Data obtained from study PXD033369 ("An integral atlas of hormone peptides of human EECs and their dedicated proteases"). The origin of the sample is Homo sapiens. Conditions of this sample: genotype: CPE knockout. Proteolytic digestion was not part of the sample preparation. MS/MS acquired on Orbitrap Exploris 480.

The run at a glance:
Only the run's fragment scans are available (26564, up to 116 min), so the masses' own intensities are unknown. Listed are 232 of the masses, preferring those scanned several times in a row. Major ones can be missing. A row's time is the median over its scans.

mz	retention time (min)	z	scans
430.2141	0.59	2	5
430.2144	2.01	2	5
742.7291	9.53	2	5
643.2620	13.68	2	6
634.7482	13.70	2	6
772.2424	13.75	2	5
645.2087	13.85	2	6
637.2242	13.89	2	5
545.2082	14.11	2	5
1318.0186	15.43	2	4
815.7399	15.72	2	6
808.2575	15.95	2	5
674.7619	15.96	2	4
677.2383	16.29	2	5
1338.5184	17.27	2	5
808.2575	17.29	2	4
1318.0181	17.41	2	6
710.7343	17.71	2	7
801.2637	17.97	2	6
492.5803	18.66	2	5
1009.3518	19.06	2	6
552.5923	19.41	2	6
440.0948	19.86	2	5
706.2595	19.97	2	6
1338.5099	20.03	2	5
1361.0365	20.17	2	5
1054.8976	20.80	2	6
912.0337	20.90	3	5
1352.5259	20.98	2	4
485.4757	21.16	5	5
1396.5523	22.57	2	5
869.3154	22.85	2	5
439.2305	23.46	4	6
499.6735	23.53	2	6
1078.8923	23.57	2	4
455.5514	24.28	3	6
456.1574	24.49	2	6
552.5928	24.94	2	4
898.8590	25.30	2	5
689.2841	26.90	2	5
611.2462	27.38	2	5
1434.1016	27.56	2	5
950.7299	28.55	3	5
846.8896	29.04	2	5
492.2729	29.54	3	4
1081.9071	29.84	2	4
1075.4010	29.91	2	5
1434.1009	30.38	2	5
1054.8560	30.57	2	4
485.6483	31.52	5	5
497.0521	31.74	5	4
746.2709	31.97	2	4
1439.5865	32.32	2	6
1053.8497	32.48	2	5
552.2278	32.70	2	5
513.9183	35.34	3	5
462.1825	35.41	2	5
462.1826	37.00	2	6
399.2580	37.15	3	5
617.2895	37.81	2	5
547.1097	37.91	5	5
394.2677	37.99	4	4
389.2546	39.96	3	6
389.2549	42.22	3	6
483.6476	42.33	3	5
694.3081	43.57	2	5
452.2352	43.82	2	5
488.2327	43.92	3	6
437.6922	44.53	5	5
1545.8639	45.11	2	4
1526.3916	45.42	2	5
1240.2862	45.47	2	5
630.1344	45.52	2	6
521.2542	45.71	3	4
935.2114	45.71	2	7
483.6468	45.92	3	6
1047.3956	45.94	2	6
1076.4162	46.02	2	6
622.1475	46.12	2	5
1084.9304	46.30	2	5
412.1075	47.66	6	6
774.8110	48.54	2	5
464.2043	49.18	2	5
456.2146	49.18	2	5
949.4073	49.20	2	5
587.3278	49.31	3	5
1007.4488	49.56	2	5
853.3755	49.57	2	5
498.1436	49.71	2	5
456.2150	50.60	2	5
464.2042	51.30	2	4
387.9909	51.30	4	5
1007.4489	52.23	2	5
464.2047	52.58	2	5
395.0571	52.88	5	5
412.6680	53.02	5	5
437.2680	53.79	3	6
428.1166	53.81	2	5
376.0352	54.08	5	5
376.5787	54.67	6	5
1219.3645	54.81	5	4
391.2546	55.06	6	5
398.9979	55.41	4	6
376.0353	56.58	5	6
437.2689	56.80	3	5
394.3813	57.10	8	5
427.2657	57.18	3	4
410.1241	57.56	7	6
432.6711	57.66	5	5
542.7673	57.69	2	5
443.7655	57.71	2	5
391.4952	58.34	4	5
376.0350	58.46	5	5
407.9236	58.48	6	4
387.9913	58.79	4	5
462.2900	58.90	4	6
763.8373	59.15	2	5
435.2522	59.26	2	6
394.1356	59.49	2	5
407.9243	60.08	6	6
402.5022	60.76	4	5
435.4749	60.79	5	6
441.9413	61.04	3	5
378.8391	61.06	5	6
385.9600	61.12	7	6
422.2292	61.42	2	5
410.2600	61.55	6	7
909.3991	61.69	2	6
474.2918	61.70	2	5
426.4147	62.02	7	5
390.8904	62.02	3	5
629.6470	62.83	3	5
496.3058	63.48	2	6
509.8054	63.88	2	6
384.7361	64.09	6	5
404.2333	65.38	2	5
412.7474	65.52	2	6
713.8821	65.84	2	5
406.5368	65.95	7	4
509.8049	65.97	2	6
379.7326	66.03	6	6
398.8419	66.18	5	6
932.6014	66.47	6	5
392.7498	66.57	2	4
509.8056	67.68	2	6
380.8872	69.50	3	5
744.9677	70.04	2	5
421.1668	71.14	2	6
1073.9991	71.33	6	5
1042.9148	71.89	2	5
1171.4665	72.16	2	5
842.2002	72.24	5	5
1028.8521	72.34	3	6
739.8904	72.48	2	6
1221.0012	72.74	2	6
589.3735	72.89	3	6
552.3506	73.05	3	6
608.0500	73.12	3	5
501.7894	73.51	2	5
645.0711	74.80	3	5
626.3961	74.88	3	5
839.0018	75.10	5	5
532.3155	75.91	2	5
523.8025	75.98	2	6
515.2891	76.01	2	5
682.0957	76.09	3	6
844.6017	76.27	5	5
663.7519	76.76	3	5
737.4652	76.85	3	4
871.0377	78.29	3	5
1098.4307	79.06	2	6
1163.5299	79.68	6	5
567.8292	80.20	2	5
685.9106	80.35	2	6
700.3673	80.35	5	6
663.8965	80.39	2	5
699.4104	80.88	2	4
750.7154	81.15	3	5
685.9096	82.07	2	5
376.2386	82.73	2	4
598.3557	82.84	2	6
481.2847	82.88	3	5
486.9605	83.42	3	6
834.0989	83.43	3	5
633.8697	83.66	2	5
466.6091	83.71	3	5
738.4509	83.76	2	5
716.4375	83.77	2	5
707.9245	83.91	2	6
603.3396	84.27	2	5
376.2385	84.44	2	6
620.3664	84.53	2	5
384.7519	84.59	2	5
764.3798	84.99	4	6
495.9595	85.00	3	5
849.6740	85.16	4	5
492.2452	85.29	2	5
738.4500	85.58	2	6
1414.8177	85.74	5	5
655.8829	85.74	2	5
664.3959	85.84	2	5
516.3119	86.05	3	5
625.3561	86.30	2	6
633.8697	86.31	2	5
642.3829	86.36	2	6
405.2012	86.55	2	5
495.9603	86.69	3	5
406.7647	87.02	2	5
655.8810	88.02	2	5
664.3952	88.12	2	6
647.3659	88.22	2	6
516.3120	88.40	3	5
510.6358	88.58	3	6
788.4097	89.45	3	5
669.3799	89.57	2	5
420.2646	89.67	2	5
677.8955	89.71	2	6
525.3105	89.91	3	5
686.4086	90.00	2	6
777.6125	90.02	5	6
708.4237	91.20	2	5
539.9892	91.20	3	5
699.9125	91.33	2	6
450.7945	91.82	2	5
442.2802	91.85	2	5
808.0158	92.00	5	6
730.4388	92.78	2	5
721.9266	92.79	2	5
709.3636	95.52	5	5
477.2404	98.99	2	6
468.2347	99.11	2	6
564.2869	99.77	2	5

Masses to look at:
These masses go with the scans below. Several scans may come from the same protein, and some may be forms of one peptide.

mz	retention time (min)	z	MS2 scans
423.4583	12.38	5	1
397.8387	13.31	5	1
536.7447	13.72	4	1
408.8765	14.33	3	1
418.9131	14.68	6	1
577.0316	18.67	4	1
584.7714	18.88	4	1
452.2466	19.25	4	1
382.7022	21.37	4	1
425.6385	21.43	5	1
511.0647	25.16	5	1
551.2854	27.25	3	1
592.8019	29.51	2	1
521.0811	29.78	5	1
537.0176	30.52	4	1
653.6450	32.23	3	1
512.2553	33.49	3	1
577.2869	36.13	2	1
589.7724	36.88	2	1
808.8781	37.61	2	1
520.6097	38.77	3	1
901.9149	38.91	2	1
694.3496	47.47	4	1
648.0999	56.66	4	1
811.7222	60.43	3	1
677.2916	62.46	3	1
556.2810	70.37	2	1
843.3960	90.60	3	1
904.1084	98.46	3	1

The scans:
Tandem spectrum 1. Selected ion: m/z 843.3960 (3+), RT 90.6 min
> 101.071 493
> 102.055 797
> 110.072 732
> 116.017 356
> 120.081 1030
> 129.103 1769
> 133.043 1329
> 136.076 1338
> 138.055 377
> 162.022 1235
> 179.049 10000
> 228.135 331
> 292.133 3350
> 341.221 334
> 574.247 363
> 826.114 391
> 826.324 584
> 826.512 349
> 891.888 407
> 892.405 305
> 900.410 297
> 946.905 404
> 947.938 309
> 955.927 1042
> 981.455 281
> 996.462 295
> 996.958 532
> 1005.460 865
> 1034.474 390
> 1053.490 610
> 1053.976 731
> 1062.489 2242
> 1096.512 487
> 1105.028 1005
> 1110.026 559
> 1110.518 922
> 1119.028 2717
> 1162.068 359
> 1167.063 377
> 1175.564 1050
Suggested sequence: EDKNSPFYYDWHSLQVGGLIC(cam)
Reliability: 0.90
Source protein: FXYD domain-containing ion transport regulator 3 (FXYD3, Q14802)
What each peak is: 101.071 imm. Q | 102.055 a1 | 110.072 imm. H | 120.081 imm. F | 133.043 imm. C(cam) | 136.076 imm. Y | 179.049 y1 | 228.135 int. QV | 292.133 y2 | 341.221 int. LQV | 574.247 b5 | 891.888 b14^2 | 946.905 b15-H2O^2 | 955.927 b15^2 | 996.462 b16-H2O^2 | 996.958 b16-NH3^2 | 1005.460 b16^2 | 1053.490 b18-H2O^2 | 1053.976 b18-NH3^2 | 1062.489 b18^2 | 1110.026 b19-H2O^2 | 1110.518 b19-NH3^2 | 1119.028 b19^2 | 1167.063 b20-NH3^2 | 1175.564 b20^2

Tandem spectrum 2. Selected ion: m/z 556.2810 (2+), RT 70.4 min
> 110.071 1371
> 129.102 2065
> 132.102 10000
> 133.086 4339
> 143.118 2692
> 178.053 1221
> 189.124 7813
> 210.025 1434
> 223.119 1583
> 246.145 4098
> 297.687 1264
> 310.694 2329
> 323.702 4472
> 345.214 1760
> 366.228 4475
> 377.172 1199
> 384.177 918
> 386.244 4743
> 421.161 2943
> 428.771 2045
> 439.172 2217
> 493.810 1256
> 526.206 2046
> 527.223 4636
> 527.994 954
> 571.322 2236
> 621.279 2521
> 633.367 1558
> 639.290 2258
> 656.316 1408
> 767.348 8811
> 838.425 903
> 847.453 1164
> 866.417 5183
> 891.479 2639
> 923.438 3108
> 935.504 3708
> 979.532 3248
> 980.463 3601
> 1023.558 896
Suggested sequence: DWHSLQVGGL
Reliability: 0.99
Source protein: FXYD domain-containing ion transport regulator 3 (FXYD3, Q14802)
What each peak is: 110.071 imm. H | 132.102 y1 | 189.124 y2 | 246.145 y3 | 345.214 y4 | 384.177 b6^2 | 421.161 b3-H2O | 439.172 b3 | 526.206 b4 | 621.279 b5-H2O | 639.290 b5 | 767.348 b6 | 838.425 a7 | 866.417 b7 | 923.438 b8 | 980.463 b9

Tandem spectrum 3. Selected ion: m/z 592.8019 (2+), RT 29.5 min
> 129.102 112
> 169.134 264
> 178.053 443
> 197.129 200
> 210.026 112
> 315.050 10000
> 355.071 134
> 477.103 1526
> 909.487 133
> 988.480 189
Suggested sequence: PVLC(cam)PSALAADA
Reliability: 0.60
Source protein: Transcription factor-like 5 protein (TCFL5, Q9UL49), if the peptide is right
What each peak is: 169.134 a2 | 197.129 b2 | 909.487 b9 | 988.480 y10

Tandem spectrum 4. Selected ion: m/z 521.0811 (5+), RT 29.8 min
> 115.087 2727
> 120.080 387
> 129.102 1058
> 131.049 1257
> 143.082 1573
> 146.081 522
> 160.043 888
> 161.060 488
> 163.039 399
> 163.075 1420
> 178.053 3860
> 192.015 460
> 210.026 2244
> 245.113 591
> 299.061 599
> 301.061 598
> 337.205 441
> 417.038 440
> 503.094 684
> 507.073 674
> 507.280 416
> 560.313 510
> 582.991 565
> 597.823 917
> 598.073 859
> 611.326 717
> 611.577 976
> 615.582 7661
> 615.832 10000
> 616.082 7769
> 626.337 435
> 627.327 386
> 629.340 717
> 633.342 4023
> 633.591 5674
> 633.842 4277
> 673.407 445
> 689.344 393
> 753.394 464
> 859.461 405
Suggested sequence: AAAERGAVELKKNEFQGELEKQR
Reliability: 0.90
Source protein: Golgi membrane protein 1 (GOLM1, Q8NBJ4)
What each peak is: 115.087 a2 | 120.080 imm. F | 143.082 b2 | 337.205 y5^2 | 560.313 y4 | 582.991 y14^3 | 627.327 b7 | 673.407 y5 | 689.344 y11^2 | 753.394 y12^2 | 859.461 y7

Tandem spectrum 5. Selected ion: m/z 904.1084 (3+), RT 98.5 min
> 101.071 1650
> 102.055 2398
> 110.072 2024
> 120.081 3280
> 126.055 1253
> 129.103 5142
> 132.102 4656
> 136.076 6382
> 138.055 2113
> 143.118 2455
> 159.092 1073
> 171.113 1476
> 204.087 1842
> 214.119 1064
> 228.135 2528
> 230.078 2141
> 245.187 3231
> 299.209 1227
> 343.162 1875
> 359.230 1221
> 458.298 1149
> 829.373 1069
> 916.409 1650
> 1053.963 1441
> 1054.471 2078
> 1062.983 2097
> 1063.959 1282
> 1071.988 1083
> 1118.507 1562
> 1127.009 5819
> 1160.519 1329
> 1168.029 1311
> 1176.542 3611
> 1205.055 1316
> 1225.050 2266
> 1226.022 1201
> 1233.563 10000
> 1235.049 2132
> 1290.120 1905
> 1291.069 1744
Suggested sequence: NDLEDKNSPFYYDWHSLQVGGLI
Reliability: 0.90
Source protein: FXYD domain-containing ion transport regulator 3 (FXYD3, Q14802)
What each peak is: 101.071 imm. Q | 102.055 imm. E | 110.072 imm. H | 120.081 imm. F | 132.102 y1 | 136.076 imm. Y | 143.118 int. GL-CO | 159.092 imm. W | 171.113 int. GL | 214.119 int. VGG | 228.135 int. QV | 230.078 b2 | 245.187 y2 | 343.162 b3 | 359.230 y4 | 458.298 y5 | 829.373 b7 | 916.409 b8 | 1053.963 b17-H2O^2 | 1054.471 b17-NH3^2 | 1062.983 b17^2 | 1118.507 b18-NH3^2 | 1127.009 b18^2 | 1160.519 b10 | 1168.029 b19-NH3^2 | 1176.542 b19^2 | 1205.055 b20^2 | 1225.050 b21-NH3^2 | 1233.563 b21^2 | 1290.120 b22^2

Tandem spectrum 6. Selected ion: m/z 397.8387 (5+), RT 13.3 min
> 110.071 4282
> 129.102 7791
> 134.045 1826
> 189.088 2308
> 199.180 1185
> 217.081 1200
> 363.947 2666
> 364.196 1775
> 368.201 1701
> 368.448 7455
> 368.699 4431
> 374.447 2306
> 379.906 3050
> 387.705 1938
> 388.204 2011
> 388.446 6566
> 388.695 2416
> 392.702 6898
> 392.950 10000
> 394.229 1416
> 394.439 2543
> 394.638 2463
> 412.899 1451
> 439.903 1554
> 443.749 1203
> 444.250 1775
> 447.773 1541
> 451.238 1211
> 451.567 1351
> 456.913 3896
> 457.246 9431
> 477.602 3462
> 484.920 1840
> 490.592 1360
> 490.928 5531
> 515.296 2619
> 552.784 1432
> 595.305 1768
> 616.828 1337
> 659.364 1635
Suggested sequence: SKIIIIKKGHAKDSQRY
Reliability: 0.90
Source protein: Insulin-like growth factor-binding protein 3 (IGFBP3, P17936)
What each peak is: 110.071 imm. H | 394.439 precursor-NH3^5 | 394.638 precursor-NH3^5 M+1 | 439.903 y11^3 | 477.602 y12^3 | 515.296 y13^3 | 595.305 y10^2 | 659.364 y11^2

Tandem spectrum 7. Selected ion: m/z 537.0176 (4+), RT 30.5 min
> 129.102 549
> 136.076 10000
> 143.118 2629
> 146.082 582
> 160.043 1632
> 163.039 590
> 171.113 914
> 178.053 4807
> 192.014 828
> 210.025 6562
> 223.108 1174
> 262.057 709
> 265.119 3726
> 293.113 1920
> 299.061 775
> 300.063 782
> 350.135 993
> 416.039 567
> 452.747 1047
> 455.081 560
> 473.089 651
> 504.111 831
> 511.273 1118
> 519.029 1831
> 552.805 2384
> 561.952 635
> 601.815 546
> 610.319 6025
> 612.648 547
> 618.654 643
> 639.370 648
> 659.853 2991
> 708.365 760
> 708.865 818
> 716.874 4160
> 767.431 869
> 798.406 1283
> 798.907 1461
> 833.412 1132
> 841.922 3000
Suggested sequence: YEGLSYNVDSLHQKHQRA
Reliability: 0.99
Source protein: Disintegrin and metalloproteinase domain-containing protein 10 (ADAM10, O14672)
What each peak is: 136.076 imm. Y | 143.118 int. GL-CO | 171.113 int. GL | 265.119 a2 | 293.113 b2 | 350.135 b3 | 452.747 y7^2 | 511.273 y4 | 552.805 y9^2 | 610.319 y10^2 | 639.370 y5 | 659.853 y11^2 | 708.365 y12-NH3^2 | 708.865 y12-NH3^2 M+1 | 716.874 y12^2 | 767.431 y6 | 798.406 y13^2 | 798.907 y13^2 M+1 | 833.412 y14-NH3^2 | 841.922 y14^2

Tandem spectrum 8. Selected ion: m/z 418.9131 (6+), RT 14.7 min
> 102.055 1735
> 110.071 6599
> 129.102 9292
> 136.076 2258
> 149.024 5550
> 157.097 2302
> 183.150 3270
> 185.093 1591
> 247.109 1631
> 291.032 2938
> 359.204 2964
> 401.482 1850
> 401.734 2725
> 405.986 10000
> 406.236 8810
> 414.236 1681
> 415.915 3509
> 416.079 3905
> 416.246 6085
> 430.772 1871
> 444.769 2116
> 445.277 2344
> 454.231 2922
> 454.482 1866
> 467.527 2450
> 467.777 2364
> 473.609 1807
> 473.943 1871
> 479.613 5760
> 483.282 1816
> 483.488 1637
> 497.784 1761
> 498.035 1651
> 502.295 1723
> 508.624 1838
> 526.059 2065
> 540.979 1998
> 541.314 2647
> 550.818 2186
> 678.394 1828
Suggested sequence: PLAKDLLHPSPEEEKRKHKKK
Reliability: 0.60
Source protein: Small ribosomal subunit protein eS27 (RPS27, P42677), if the peptide is right
What each peak is: 102.055 imm. E | 110.071 imm. H | 129.102 y1-H2O | 183.150 a2 | 415.915 precursor-H2O^6 | 416.079 precursor-NH3^6 | 416.246 precursor-NH3^6 M+1 | 444.769 b8^2 | 479.613 y11^3 | 508.624 y12^3 | 540.979 y13^3 | 541.314 y13^3 M+1

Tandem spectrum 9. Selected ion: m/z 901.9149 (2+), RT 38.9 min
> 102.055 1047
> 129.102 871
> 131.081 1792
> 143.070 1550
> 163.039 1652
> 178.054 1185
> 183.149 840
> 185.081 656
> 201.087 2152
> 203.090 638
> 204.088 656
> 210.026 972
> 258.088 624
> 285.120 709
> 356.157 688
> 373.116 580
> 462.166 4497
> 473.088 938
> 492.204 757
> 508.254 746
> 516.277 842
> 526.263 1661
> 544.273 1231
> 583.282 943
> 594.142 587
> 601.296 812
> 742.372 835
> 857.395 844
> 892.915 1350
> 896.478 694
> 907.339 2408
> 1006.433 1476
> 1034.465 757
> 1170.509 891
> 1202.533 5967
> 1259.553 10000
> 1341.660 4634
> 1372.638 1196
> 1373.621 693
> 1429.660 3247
Suggested sequence: GASSAGLGPVVRC(cam)EPC(cam)DA
Reliability: 0.90
Source protein: Insulin-like growth factor-binding protein 3 (IGFBP3, P17936)
What each peak is: 102.055 imm. E | 285.120 b4-H2O | 356.157 b5-H2O | 373.116 int. PC(cam)D | 462.166 y4 | 516.277 a7 | 526.263 b7-H2O | 544.273 b7 | 583.282 b8-H2O | 601.296 b8 | 857.395 b17^2 | 892.915 precursor-H2O^2 | 896.478 b11 | 907.339 y7 | 1202.533 y10 | 1259.553 y11 | 1341.660 b14 | 1372.638 y12 | 1429.660 y13

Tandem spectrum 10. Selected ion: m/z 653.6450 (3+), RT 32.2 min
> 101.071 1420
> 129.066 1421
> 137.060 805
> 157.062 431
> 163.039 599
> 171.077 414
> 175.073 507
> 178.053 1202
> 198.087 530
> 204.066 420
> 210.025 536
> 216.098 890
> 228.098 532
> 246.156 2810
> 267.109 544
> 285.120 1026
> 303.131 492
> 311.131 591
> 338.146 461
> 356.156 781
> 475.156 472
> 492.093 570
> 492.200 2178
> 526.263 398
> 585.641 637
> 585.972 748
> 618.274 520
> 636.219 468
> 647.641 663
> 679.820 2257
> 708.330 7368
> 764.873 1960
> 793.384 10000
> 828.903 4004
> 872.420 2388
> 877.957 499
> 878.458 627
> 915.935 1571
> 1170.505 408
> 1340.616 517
Suggested sequence: GASSAGLGPVVRC(cam)EPC(cam)DAR
Reliability: 0.99
Source protein: Insulin-like growth factor-binding protein 3 (IGFBP3, P17936)
What each peak is: 101.071 a2 | 129.066 b2 | 157.062 int. SS-H2O | 175.073 int. SS | 198.087 b3-H2O | 216.098 b3 | 246.156 y2 | 285.120 b4-H2O | 303.131 b4 | 356.156 b5-H2O | 526.263 b7-H2O | 618.274 y5 | 647.641 precursor-H2O^3 | 679.820 y11^2 | 708.330 y12^2 | 764.873 y13^2 | 793.384 y14^2 | 828.903 y15^2 | 872.420 y16^2 | 915.935 y17^2 | 1340.616 y11-H2O

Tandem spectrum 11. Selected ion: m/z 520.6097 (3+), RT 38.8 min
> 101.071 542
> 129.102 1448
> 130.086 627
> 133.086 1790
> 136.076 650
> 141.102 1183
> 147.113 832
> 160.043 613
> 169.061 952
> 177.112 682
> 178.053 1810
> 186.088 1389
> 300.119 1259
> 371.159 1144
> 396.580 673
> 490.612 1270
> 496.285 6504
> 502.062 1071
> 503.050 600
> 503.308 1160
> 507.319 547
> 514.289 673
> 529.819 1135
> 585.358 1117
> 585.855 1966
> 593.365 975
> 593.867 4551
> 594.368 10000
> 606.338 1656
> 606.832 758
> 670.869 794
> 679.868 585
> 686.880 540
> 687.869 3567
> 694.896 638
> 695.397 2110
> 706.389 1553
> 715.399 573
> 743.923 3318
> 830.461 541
Suggested sequence: GQYGNPLNKYIRH
Reliability: 0.90
Source protein: Disintegrin and metalloproteinase domain-containing protein 10 (ADAM10, O14672)
What each peak is: 101.071 imm. Q | 136.076 imm. Y | 169.061 b2-NH3 | 186.088 b2 | 606.338 y10^2 | 687.869 y11^2 | 830.461 y6

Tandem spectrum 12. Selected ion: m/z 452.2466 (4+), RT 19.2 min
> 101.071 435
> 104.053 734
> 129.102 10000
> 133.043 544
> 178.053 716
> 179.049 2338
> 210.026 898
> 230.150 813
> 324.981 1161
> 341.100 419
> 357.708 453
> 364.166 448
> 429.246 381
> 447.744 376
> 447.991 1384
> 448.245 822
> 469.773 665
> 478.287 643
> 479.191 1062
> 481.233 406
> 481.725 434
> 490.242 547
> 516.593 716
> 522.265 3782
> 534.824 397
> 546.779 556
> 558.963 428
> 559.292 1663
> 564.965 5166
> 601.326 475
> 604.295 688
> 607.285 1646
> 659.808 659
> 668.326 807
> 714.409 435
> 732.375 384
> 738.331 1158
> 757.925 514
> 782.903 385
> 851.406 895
Suggested sequence: IKTKQDIQIMKDGKC(cam)
Reliability: 0.99
Source protein: Serine protease inhibitor Kazal-type 4 (SPINK4, O60575)
What each peak is: 101.071 imm. Q | 104.053 imm. M | 133.043 imm. C(cam) | 179.049 y1 | 230.150 int. KT | 357.708 b6^2 | 364.166 y3 | 429.246 int. KDGK | 447.744 precursor-H2O^4 | 447.991 precursor-NH3^4 | 448.245 precursor-NH3^4 M+1 | 469.773 b8-NH3^2 | 478.287 b8^2 | 479.191 y4 | 481.233 y8-H2O^2 | 481.725 y8-NH3^2 | 490.242 y8^2 | 522.265 y13^3 | 534.824 b9^2 | 546.779 y9^2 | 564.965 y14^3 | 604.295 y10^2 | 607.285 y5 | 659.808 y11-NH3^2 | 668.326 y11^2 | 714.409 b6 | 732.375 y12^2 | 738.331 y6 | 782.903 y13^2 | 851.406 y7

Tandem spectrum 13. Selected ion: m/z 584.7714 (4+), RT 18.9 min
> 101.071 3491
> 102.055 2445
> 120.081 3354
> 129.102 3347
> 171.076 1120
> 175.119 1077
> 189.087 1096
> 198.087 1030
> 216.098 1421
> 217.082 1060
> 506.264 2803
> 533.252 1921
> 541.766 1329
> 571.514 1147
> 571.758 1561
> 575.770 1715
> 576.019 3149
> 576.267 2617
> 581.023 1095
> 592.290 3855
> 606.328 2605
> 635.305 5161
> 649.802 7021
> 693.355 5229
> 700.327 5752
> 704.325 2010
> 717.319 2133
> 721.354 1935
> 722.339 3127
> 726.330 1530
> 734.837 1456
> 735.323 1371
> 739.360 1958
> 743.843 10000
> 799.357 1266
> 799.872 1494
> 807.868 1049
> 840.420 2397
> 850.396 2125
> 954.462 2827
Suggested sequence: KVDYESQSTDTQNFSSESKR
Reliability: 0.99
Source protein: Insulin-like growth factor-binding protein 3 (IGFBP3, P17936)
What each peak is: 101.071 imm. Q | 102.055 imm. E | 120.081 imm. F | 171.076 int. ST-H2O | 175.119 y1 | 189.087 int. ST | 198.087 int. SQ-H2O | 216.098 int. SQ | 217.082 int. ES | 506.264 b4 | 533.252 y9-NH3^2 | 541.766 y9^2 | 592.290 y10^2 | 635.305 b5 | 649.802 y11^2 | 693.355 y6 | 700.327 y12^2 | 704.325 b6-H2O | 722.339 b6 | 734.837 y13-H2O^2 | 735.323 y13-NH3^2 | 743.843 y13^2 | 799.357 y14-NH3^2 | 807.868 y14^2 | 840.420 y7 | 850.396 b7 | 954.462 y8

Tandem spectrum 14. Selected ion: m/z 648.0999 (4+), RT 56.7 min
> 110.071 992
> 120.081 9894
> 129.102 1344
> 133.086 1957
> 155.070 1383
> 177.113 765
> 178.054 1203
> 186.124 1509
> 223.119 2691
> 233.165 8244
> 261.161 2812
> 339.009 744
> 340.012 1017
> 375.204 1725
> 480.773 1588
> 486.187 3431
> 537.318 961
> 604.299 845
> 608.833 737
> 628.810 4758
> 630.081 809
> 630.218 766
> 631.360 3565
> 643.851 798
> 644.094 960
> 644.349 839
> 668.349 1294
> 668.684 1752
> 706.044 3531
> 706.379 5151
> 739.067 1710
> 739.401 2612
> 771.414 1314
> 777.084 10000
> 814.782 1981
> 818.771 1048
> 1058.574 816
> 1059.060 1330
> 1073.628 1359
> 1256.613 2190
Suggested sequence: FLNVLSPRGVHIPNC(cam)DKKGFYK
Reliability: 0.90
Source protein: Insulin-like growth factor-binding protein 3 (IGFBP3, P17936)
What each peak is: 110.071 imm. H | 120.081 imm. F | 129.102 y1-H2O | 186.124 int. KG | 233.165 a2 | 261.161 b2 | 375.204 b3 | 628.810 y10^2 | 643.851 precursor-NH3^4 | 668.349 y17^3 | 668.684 y17^3 M+1 | 706.044 y18^3 | 706.379 y18^3 M+1 | 739.067 y19^3 | 739.401 y19^3 M+1 | 777.084 y20^3 | 814.782 y21^3 | 1256.613 y10

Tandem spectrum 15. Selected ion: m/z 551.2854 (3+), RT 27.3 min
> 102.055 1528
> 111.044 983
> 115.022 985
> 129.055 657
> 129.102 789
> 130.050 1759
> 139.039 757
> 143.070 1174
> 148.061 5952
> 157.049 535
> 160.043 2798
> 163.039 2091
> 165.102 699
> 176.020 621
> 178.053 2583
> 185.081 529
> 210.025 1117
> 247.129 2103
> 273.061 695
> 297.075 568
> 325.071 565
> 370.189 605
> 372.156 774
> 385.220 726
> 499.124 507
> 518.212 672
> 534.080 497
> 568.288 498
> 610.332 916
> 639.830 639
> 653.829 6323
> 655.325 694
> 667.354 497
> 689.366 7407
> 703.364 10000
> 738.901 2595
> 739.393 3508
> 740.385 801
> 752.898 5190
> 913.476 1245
Suggested sequence: DRLPQEPGREQVVE
Reliability: 0.90
Source protein: Golgi membrane protein 1 (GOLM1, Q8NBJ4)
What each peak is: 102.055 imm. E | 130.050 y1-H2O | 148.061 y1 | 247.129 y2 | 370.189 b6^2 | 385.220 b3 | 568.288 int. PGREQ | 610.332 b5 | 653.829 b11^2 | 667.354 int. PGREQV | 703.364 b12^2 | 752.898 b13^2 | 913.476 y8

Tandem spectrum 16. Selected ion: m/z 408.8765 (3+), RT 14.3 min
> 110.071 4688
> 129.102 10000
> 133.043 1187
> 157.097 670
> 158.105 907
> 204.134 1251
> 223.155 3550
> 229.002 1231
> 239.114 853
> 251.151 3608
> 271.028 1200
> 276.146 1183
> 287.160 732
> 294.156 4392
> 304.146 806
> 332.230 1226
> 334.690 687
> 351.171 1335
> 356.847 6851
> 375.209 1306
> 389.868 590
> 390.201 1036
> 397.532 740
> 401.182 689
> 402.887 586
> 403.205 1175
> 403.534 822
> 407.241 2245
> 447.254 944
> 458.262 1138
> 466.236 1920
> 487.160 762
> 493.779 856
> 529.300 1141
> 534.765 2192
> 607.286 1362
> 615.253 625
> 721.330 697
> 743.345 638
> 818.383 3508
Suggested sequence: GVHIPNC(cam)DKKG
Reliability: 0.99
Source protein: Insulin-like growth factor-binding protein 3 (IGFBP3, P17936)
What each peak is: 110.071 imm. H | 129.102 a2 | 133.043 imm. C(cam) | 157.097 b2 | 158.105 y3-NH3^2 | 204.134 y2 | 223.155 int. HI-CO | 251.151 int. HI | 276.146 b3-H2O | 294.156 b3 | 304.146 y5^2 | 332.230 y3 | 356.847 y9^3 | 389.868 y10^3 | 401.182 y7-NH3^2 | 403.205 precursor-NH3^3 | 407.241 b4 | 447.254 y4 | 466.236 y8^2 | 487.160 int. PNC(cam)D | 534.765 y9^2 | 607.286 y5 | 615.253 int. PNC(cam)DK | 721.330 y6 | 743.345 int. PNC(cam)DKK | 818.383 y7

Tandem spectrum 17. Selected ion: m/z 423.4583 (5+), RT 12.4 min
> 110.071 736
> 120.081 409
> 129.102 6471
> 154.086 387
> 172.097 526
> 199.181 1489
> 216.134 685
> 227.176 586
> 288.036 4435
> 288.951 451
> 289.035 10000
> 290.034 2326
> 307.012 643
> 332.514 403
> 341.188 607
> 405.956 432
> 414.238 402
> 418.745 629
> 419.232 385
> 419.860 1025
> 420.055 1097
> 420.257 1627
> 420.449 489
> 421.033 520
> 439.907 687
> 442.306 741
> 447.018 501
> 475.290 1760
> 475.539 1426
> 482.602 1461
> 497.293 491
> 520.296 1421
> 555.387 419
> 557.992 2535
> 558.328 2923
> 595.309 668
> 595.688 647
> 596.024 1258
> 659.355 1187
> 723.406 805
Relative to scan 6, the neutral mass is about 128.10 Da heavier. Moved by the same mass, divided by the ion's charge: scan 6's y10^2 to 659.355 (y11^2 here), y11^2 to 723.406 (y12^2 here), y11^3 to 482.602 (y12^3 here), y12^3 to 520.296 (y13^3 here), y13^3 to 557.992 (y14^3 here).
Suggested sequence: SKIIIIKKGHAKDSQRYK
Reliability: 0.99
Source protein: Insulin-like growth factor-binding protein 3 (IGFBP3, P17936)
What each peak is: 110.071 imm. H | 129.102 y1-H2O | 216.134 b2 | 332.514 y8^3 | 341.188 y5^2 | 419.860 precursor-H2O^5 | 420.055 precursor-NH3^5 | 420.257 precursor-NH3^5 M+1 | 439.907 y11^3 | 442.306 b4 | 482.602 y12^3 | 520.296 y13^3 | 555.387 b5 | 557.992 y14^3 | 558.328 y14^3 M+1 | 595.309 y10^2 | 595.688 y15^3 | 596.024 y15^3 M+1 | 659.355 y11^2 | 723.406 y12^2

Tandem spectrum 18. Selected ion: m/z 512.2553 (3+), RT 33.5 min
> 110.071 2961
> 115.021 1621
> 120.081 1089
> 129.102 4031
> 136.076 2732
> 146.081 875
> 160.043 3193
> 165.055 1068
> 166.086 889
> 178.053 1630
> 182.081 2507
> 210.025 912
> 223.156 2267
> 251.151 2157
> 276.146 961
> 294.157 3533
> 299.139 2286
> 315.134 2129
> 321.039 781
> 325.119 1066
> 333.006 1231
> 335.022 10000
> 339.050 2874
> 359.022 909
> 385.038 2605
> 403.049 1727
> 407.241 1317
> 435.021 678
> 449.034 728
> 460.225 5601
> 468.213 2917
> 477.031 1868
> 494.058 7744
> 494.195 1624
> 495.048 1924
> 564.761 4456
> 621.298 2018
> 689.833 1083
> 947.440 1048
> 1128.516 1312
Against scan 16, the neutral mass is about 310.14 Da heavier. The peaks in common include scan 16's b3 and b4. Shifted by that mass, divided by the ion's charge: scan 16's y7 to 1128.516 (y9 here), y8^2 to 621.298 (y10^2 here), y9^2 to 689.833 (y11^2 here), y9^3 to 460.225 (y11^3 here).
Suggested sequence: GVHIPNC(cam)DKKGFY
Reliability: 0.90
Source protein: Insulin-like growth factor-binding protein 3 (IGFBP3, P17936)
What each peak is: 110.071 imm. H | 120.081 imm. F | 129.102 a2 | 136.076 imm. Y | 182.081 y1 | 276.146 b3-H2O | 294.157 b3 | 407.241 b4 | 460.225 y11^3 | 564.761 y9^2 | 621.298 y10^2 | 689.833 y11^2 | 1128.516 y9

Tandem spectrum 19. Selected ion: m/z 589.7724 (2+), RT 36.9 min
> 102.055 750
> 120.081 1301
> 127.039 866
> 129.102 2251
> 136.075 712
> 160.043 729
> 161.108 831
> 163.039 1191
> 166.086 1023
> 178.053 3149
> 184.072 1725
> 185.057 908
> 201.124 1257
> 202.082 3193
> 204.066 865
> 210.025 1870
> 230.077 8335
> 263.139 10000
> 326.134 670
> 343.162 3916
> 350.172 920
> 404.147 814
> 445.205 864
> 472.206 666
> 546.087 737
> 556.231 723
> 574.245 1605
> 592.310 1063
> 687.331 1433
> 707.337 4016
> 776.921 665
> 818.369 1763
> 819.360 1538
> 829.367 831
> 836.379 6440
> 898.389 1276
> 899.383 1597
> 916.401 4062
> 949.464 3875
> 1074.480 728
Relative to scan 5, this peptide measures about 1531.77 Da lighter. Recurring here: scan 5's b2, b3, b7 and b8.
Suggested sequence: NDLEDKNSPF
Reliability: 0.99
Source protein: FXYD domain-containing ion transport regulator 3 (FXYD3, Q14802)
What each peak is: 102.055 imm. E | 120.081 imm. F | 166.086 y1 | 202.082 a2 | 230.077 b2 | 263.139 y2 | 326.134 b3-NH3 | 343.162 b3 | 350.172 y3 | 445.205 int. DKNS | 472.206 b4 | 592.310 y5 | 707.337 y6 | 818.369 y7-H2O | 819.360 y7-NH3 | 829.367 b7 | 836.379 y7 | 898.389 b8-H2O | 899.383 b8-NH3 | 916.401 b8 | 949.464 y8

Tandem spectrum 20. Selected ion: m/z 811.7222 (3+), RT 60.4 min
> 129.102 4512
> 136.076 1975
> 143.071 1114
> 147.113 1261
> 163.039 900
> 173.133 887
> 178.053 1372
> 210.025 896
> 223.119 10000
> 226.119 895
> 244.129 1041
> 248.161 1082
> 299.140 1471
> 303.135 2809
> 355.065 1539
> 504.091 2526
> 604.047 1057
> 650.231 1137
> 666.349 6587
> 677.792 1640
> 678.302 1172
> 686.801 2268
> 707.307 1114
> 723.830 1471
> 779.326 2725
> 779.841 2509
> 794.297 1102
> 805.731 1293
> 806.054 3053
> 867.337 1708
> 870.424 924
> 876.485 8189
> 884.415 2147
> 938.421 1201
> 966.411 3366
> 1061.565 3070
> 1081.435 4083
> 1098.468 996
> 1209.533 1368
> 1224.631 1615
Suggested sequence: RGFC(cam)WC(cam)VDKYGQPLPGYTTK
Reliability: 0.99
Source protein: Insulin-like growth factor-binding protein 3 (IGFBP3, P17936)
What each peak is: 129.102 y1-H2O | 136.076 imm. Y | 147.113 y1 | 226.119 int. QP | 244.129 int. DK | 248.161 y2 | 666.349 y6 | 677.792 b10-H2O^2 | 686.801 b10^2 | 707.307 b5 | 806.054 precursor-NH3^3 | 867.337 b6 | 876.485 y8 | 884.415 b14^2 | 938.421 a7 | 966.411 b7 | 1061.565 y10 | 1081.435 b8 | 1209.533 b9 | 1224.631 y11

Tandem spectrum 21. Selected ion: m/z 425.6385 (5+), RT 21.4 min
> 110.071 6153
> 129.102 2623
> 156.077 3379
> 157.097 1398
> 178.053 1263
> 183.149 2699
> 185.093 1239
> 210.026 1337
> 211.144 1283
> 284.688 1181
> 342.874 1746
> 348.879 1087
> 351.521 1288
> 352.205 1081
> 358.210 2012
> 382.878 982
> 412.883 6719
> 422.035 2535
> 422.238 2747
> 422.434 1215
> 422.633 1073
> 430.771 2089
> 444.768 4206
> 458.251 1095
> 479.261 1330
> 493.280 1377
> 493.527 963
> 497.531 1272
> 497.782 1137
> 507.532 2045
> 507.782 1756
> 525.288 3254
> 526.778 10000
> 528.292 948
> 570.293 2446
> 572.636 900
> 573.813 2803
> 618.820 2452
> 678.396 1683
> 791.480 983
Suggested sequence: PLAKDLLHPSPEEEKRKH
Reliability: 0.90
Source protein: Small ribosomal subunit protein eS27 (RPS27, P42677)
What each peak is: 110.071 imm. H | 156.077 y1 | 157.097 int. PS-CO | 183.149 a2 | 185.093 int. PS | 211.144 b2 | 284.688 y4^2 | 351.521 y8^3 | 358.210 b10^3 | 412.883 y10^3 | 422.035 precursor-H2O^5 | 422.238 precursor-H2O^5 M+1 | 444.768 b8^2 | 479.261 int. DLLH | 526.778 y8^2 | 570.293 y9^2 | 618.820 y10^2

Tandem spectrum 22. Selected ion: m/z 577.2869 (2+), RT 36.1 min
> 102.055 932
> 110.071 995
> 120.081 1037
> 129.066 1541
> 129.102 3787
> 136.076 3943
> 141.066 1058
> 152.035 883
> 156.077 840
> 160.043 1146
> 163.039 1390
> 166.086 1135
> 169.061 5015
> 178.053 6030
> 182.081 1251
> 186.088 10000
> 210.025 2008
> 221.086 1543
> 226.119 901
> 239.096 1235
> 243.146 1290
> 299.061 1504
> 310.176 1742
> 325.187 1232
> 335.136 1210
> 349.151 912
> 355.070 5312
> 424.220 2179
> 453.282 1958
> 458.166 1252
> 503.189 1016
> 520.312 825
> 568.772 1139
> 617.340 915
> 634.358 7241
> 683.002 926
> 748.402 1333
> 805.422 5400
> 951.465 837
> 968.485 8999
Suggested sequence: GQYGNPLNKY
Reliability: 0.99
Source protein: Disintegrin and metalloproteinase domain-containing protein 10 (ADAM10, O14672)
What each peak is: 136.076 imm. Y | 169.061 b2-NH3 | 182.081 y1 | 186.088 b2 | 243.146 int. NK | 310.176 y2 | 325.187 int. NPL | 335.136 int. YGN | 349.151 b3 | 424.220 y3 | 453.282 int. PLNK | 503.189 b5-NH3 | 568.772 precursor-NH3^2 | 634.358 y5 | 748.402 y6 | 805.422 y7 | 951.465 y8-NH3 | 968.485 y8

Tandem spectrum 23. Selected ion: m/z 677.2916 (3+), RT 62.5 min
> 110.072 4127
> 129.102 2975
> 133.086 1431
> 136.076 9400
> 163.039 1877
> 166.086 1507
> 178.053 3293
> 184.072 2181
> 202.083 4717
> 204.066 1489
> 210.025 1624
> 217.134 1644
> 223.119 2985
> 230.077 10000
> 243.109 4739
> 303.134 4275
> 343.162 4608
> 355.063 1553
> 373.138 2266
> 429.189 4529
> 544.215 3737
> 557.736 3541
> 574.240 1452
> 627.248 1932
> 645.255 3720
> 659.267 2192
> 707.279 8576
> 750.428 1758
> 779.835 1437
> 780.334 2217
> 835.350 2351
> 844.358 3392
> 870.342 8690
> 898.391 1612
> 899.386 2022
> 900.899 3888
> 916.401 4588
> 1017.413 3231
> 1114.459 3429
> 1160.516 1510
Relative to scan 5, this peptide measures about 680.45 Da lighter. Shared peaks include that scan's b2, b3, b8 and b10.
Suggested sequence: NDLEDKNSPFYYDWHS
Reliability: 0.99
Source protein: FXYD domain-containing ion transport regulator 3 (FXYD3, Q14802)
What each peak is: 110.072 imm. H | 136.076 imm. Y | 202.083 a2 | 230.077 b2 | 243.109 y2 | 343.162 b3 | 429.189 y3 | 544.215 y4 | 557.736 y8^2 | 707.279 y5 | 779.835 y12^2 | 780.334 y12^2 M+1 | 835.350 y13-H2O^2 | 844.358 y13^2 | 870.342 y6 | 898.391 b8-H2O | 900.899 y14^2 | 916.401 b8 | 1017.413 y7 | 1114.459 y8 | 1160.516 b10

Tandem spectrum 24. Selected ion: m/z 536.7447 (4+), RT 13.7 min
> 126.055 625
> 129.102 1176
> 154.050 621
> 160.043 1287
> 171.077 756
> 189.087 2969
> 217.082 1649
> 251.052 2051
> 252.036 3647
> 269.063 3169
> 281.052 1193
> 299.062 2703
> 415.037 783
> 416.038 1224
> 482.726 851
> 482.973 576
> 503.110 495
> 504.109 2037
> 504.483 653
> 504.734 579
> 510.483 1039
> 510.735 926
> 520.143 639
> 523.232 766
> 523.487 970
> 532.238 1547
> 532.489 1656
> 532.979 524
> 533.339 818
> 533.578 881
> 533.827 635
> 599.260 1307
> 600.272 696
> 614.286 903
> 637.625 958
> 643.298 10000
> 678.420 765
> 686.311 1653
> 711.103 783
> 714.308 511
Suggested sequence: SESKRETEYGPC(cam)RREME
Reliability: 0.90
Source protein: Insulin-like growth factor-binding protein 3 (IGFBP3, P17936)
What each peak is: 189.087 a2 | 217.082 b2 | 482.726 y15^4 | 482.973 y15^4 M+1 | 532.238 precursor-H2O^4 | 532.489 precursor-NH3^4 | 599.260 y9^2 | 614.286 y14^3 | 643.298 y15^3 | 686.311 y16^3 | 714.308 y11^2

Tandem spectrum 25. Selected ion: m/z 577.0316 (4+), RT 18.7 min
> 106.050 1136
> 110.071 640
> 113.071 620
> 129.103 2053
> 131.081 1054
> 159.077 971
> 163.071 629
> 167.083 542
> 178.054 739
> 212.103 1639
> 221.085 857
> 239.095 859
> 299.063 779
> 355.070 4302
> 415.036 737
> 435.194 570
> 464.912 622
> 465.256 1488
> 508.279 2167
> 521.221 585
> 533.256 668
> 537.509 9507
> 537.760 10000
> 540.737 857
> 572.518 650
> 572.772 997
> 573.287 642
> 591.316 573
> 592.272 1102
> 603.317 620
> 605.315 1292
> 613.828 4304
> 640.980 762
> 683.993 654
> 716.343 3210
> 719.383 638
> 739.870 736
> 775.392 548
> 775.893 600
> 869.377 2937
Suggested sequence: GTPEENQASWAKSAGAKSSGGRE
Reliability: 0.90
Source protein: Jupiter microtubule associated homolog 1 (JPT1, Q9UK76)
What each peak is: 131.081 a2 | 159.077 b2 | 537.509 y21^4 | 537.760 y21^4 M+1 | 572.772 precursor-NH3^4 | 592.272 y6 | 603.317 y13^2 | 640.980 y19^3 | 683.993 y20^3 | 716.343 y21^3 | 739.870 y15^2 | 775.392 y16^2 | 775.893 y16^2 M+1

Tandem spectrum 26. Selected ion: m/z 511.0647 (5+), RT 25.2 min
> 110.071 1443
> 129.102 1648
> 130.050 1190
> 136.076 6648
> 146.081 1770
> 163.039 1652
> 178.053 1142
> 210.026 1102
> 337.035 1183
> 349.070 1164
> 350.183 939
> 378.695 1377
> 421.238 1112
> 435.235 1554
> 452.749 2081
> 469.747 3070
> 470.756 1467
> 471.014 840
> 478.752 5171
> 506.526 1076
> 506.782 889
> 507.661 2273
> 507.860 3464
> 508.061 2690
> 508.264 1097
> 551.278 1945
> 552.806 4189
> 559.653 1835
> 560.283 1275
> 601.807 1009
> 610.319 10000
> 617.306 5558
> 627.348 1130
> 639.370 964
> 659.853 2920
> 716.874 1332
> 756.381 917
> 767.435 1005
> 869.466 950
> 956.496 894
Against scan 7, this peptide measures about 406.25 Da heavier. Recurring here: scan 7's y5, y6, y7^2, y9^2, y10^2, y11^2 and y12^2. Shifted by that mass: that scan's b3 to 756.381 (b6 here).
Suggested sequence: IRHYEGLSYNVDSLHQKHQRA
Reliability: 0.99
Source protein: Disintegrin and metalloproteinase domain-containing protein 10 (ADAM10, O14672)
What each peak is: 110.071 imm. H | 136.076 imm. Y | 350.183 b5^2 | 378.695 b6^2 | 435.235 b7^2 | 452.749 y7^2 | 469.747 b8-H2O^2 | 478.752 b8^2 | 507.661 precursor-NH3^5 | 507.860 precursor-NH3^5 M+1 | 508.061 precursor-NH3^5 M+2 | 508.264 precursor-NH3^5 M+3 | 551.278 b9-H2O^2 | 552.806 y9^2 | 560.283 b9^2 | 601.807 y10-NH3^2 | 610.319 y10^2 | 617.306 b10^2 | 639.370 y5 | 659.853 y11^2 | 716.874 y12^2 | 756.381 b6 | 767.435 y6 | 869.466 b7 | 956.496 b8

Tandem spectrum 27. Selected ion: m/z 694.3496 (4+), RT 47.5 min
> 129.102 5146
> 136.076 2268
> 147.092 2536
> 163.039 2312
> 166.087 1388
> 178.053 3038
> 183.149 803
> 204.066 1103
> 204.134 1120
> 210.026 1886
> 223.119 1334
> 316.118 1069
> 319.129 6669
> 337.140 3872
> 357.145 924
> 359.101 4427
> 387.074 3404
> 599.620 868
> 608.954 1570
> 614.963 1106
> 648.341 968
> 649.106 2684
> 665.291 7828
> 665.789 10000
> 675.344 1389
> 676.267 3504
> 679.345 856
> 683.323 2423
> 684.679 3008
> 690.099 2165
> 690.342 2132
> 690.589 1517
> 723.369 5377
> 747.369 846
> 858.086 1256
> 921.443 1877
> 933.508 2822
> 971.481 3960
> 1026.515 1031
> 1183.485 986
Suggested sequence: RKRGFC(cam)WC(cam)VDKYGQPLPGYTTKG
Reliability: 0.60
Source protein: Insulin-like growth factor-binding protein 3 (IGFBP3, P17936), if the peptide is right
What each peak is: 136.076 imm. Y | 204.134 y2 | 648.341 int. PGYTTK | 683.323 b10^2 | 684.679 b16^3 | 690.099 precursor-NH3^4 | 723.369 y7 | 747.369 b11^2 | 921.443 b14^2 | 933.508 y9 | 1026.515 b16^2

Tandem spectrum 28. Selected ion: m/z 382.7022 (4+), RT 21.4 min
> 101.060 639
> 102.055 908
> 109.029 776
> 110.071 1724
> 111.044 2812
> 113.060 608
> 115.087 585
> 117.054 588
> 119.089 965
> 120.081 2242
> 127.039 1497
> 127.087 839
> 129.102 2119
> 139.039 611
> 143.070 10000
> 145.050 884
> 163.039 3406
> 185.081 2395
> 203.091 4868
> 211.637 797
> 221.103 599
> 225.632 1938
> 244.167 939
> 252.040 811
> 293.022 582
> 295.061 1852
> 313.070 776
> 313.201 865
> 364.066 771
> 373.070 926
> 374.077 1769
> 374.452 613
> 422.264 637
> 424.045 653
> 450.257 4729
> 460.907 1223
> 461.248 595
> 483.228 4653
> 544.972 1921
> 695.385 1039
Suggested sequence: RGVHIPNC(cam)DKKGF
Reliability: 0.90
Source protein: Insulin-like growth factor-binding protein 3 (IGFBP3, P17936)
What each peak is: 110.071 imm. H | 120.081 imm. F | 225.632 b4^2 | 313.201 b3 | 422.264 a4 | 450.257 b4 | 483.228 y8^2

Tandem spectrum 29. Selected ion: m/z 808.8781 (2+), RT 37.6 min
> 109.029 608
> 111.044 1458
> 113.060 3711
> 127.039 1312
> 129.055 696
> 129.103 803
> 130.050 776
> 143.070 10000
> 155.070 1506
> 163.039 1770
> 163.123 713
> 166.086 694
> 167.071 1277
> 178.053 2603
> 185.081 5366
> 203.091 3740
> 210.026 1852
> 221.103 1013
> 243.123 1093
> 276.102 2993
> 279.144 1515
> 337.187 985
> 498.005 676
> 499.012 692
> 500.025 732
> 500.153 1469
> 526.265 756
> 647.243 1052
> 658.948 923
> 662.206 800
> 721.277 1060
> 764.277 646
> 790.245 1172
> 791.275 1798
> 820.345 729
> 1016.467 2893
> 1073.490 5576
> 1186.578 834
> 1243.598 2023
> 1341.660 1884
Compared with scan 9, this peptide measures about 186.07 Da lighter. The peaks in common include that scan's b14. Shifted by that mass: scan 9's y7 to 721.277 (y5 here), y10 to 1016.467 (y8 here), y11 to 1073.490 (y9 here), y12 to 1186.578 (y10 here), y13 to 1243.598 (y11 here).
Suggested sequence: GASSAGLGPVVRC(cam)EPC(cam)
Reliability: 0.90
Source protein: Insulin-like growth factor-binding protein 3 (IGFBP3, P17936)
What each peak is: 276.102 y2 | 526.265 b7-H2O | 721.277 y5 | 820.345 y6 | 1016.467 y8 | 1073.490 y9 | 1186.578 y10 | 1243.598 y11 | 1341.660 b14

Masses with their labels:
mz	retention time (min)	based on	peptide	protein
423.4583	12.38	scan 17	SKIIIIKKGHAKDSQRYK	IGFBP3
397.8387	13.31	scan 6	SKIIIIKKGHAKDSQRY	IGFBP3
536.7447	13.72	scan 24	SESKRETEYGPC(cam)RREME	IGFBP3
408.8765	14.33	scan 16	GVHIPNC(cam)DKKG	IGFBP3
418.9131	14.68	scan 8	PLAKDLLHPSPEEEKRKHKKK (uncertain)	RPS27, if the peptide is right
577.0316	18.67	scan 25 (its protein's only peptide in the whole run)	GTPEENQASWAKSAGAKSSGGRE	JPT1 (rests on one peptide)
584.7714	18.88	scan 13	KVDYESQSTDTQNFSSESKR	IGFBP3
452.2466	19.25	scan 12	IKTKQDIQIMKDGKC(cam)	SPINK4
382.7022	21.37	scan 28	RGVHIPNC(cam)DKKGF	IGFBP3
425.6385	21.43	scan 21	PLAKDLLHPSPEEEKRKH	RPS27
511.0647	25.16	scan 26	IRHYEGLSYNVDSLHQKHQRA	ADAM10
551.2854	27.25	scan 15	DRLPQEPGREQVVE	GOLM1
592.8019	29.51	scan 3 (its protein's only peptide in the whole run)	PVLC(cam)PSALAADA (uncertain)	TCFL5, if the peptide is right (rests on one peptide)
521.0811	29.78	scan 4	AAAERGAVELKKNEFQGELEKQR	GOLM1
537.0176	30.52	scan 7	YEGLSYNVDSLHQKHQRA	ADAM10
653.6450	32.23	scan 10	GASSAGLGPVVRC(cam)EPC(cam)DAR	IGFBP3
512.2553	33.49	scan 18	GVHIPNC(cam)DKKGFY	IGFBP3
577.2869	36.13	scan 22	GQYGNPLNKY	ADAM10
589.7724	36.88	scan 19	NDLEDKNSPF	FXYD3
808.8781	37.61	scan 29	GASSAGLGPVVRC(cam)EPC(cam)	IGFBP3
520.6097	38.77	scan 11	GQYGNPLNKYIRH	ADAM10
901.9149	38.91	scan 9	GASSAGLGPVVRC(cam)EPC(cam)DA	IGFBP3
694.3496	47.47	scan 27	RKRGFC(cam)WC(cam)VDKYGQPLPGYTTKG (uncertain)	IGFBP3, if the peptide is right
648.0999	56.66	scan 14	FLNVLSPRGVHIPNC(cam)DKKGFYK	IGFBP3
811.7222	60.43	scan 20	RGFC(cam)WC(cam)VDKYGQPLPGYTTK	IGFBP3
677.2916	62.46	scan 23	NDLEDKNSPFYYDWHS	FXYD3
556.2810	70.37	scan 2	DWHSLQVGGL	FXYD3
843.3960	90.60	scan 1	EDKNSPFYYDWHSLQVGGLIC(cam)	FXYD3
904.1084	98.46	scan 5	NDLEDKNSPFYYDWHSLQVGGLI	FXYD3

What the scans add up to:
- Scans 1, 2, 5, 19 and 23: 5 peptides of FXYD domain-containing ion transport regulator 3 (FXYD3, Q14802). These scans cover residues 21-44 of its 87 residues.
- Scans 4 and 15: 2 peptides of Golgi membrane protein 1 (GOLM1, Q8NBJ4). These scans cover residues 56-78 and 268-281 of its 401 residues.
- Scans 6, 9, 10, 13, 14, 16, 17, 18, 20, 24, 28 and 29: 12 peptides of Insulin-like growth factor-binding protein 3 (IGFBP3, P17936). These scans cover residues 28-46, 170-218, 226-247 and 259-278 of its 291 residues. Scan 27 may belong here too.
- Scans 7, 11, 22 and 26: 4 peptides of Disintegrin and metalloproteinase domain-containing protein 10 (ADAM10, O14672). These scans cover residues 19-49 of its 748 residues.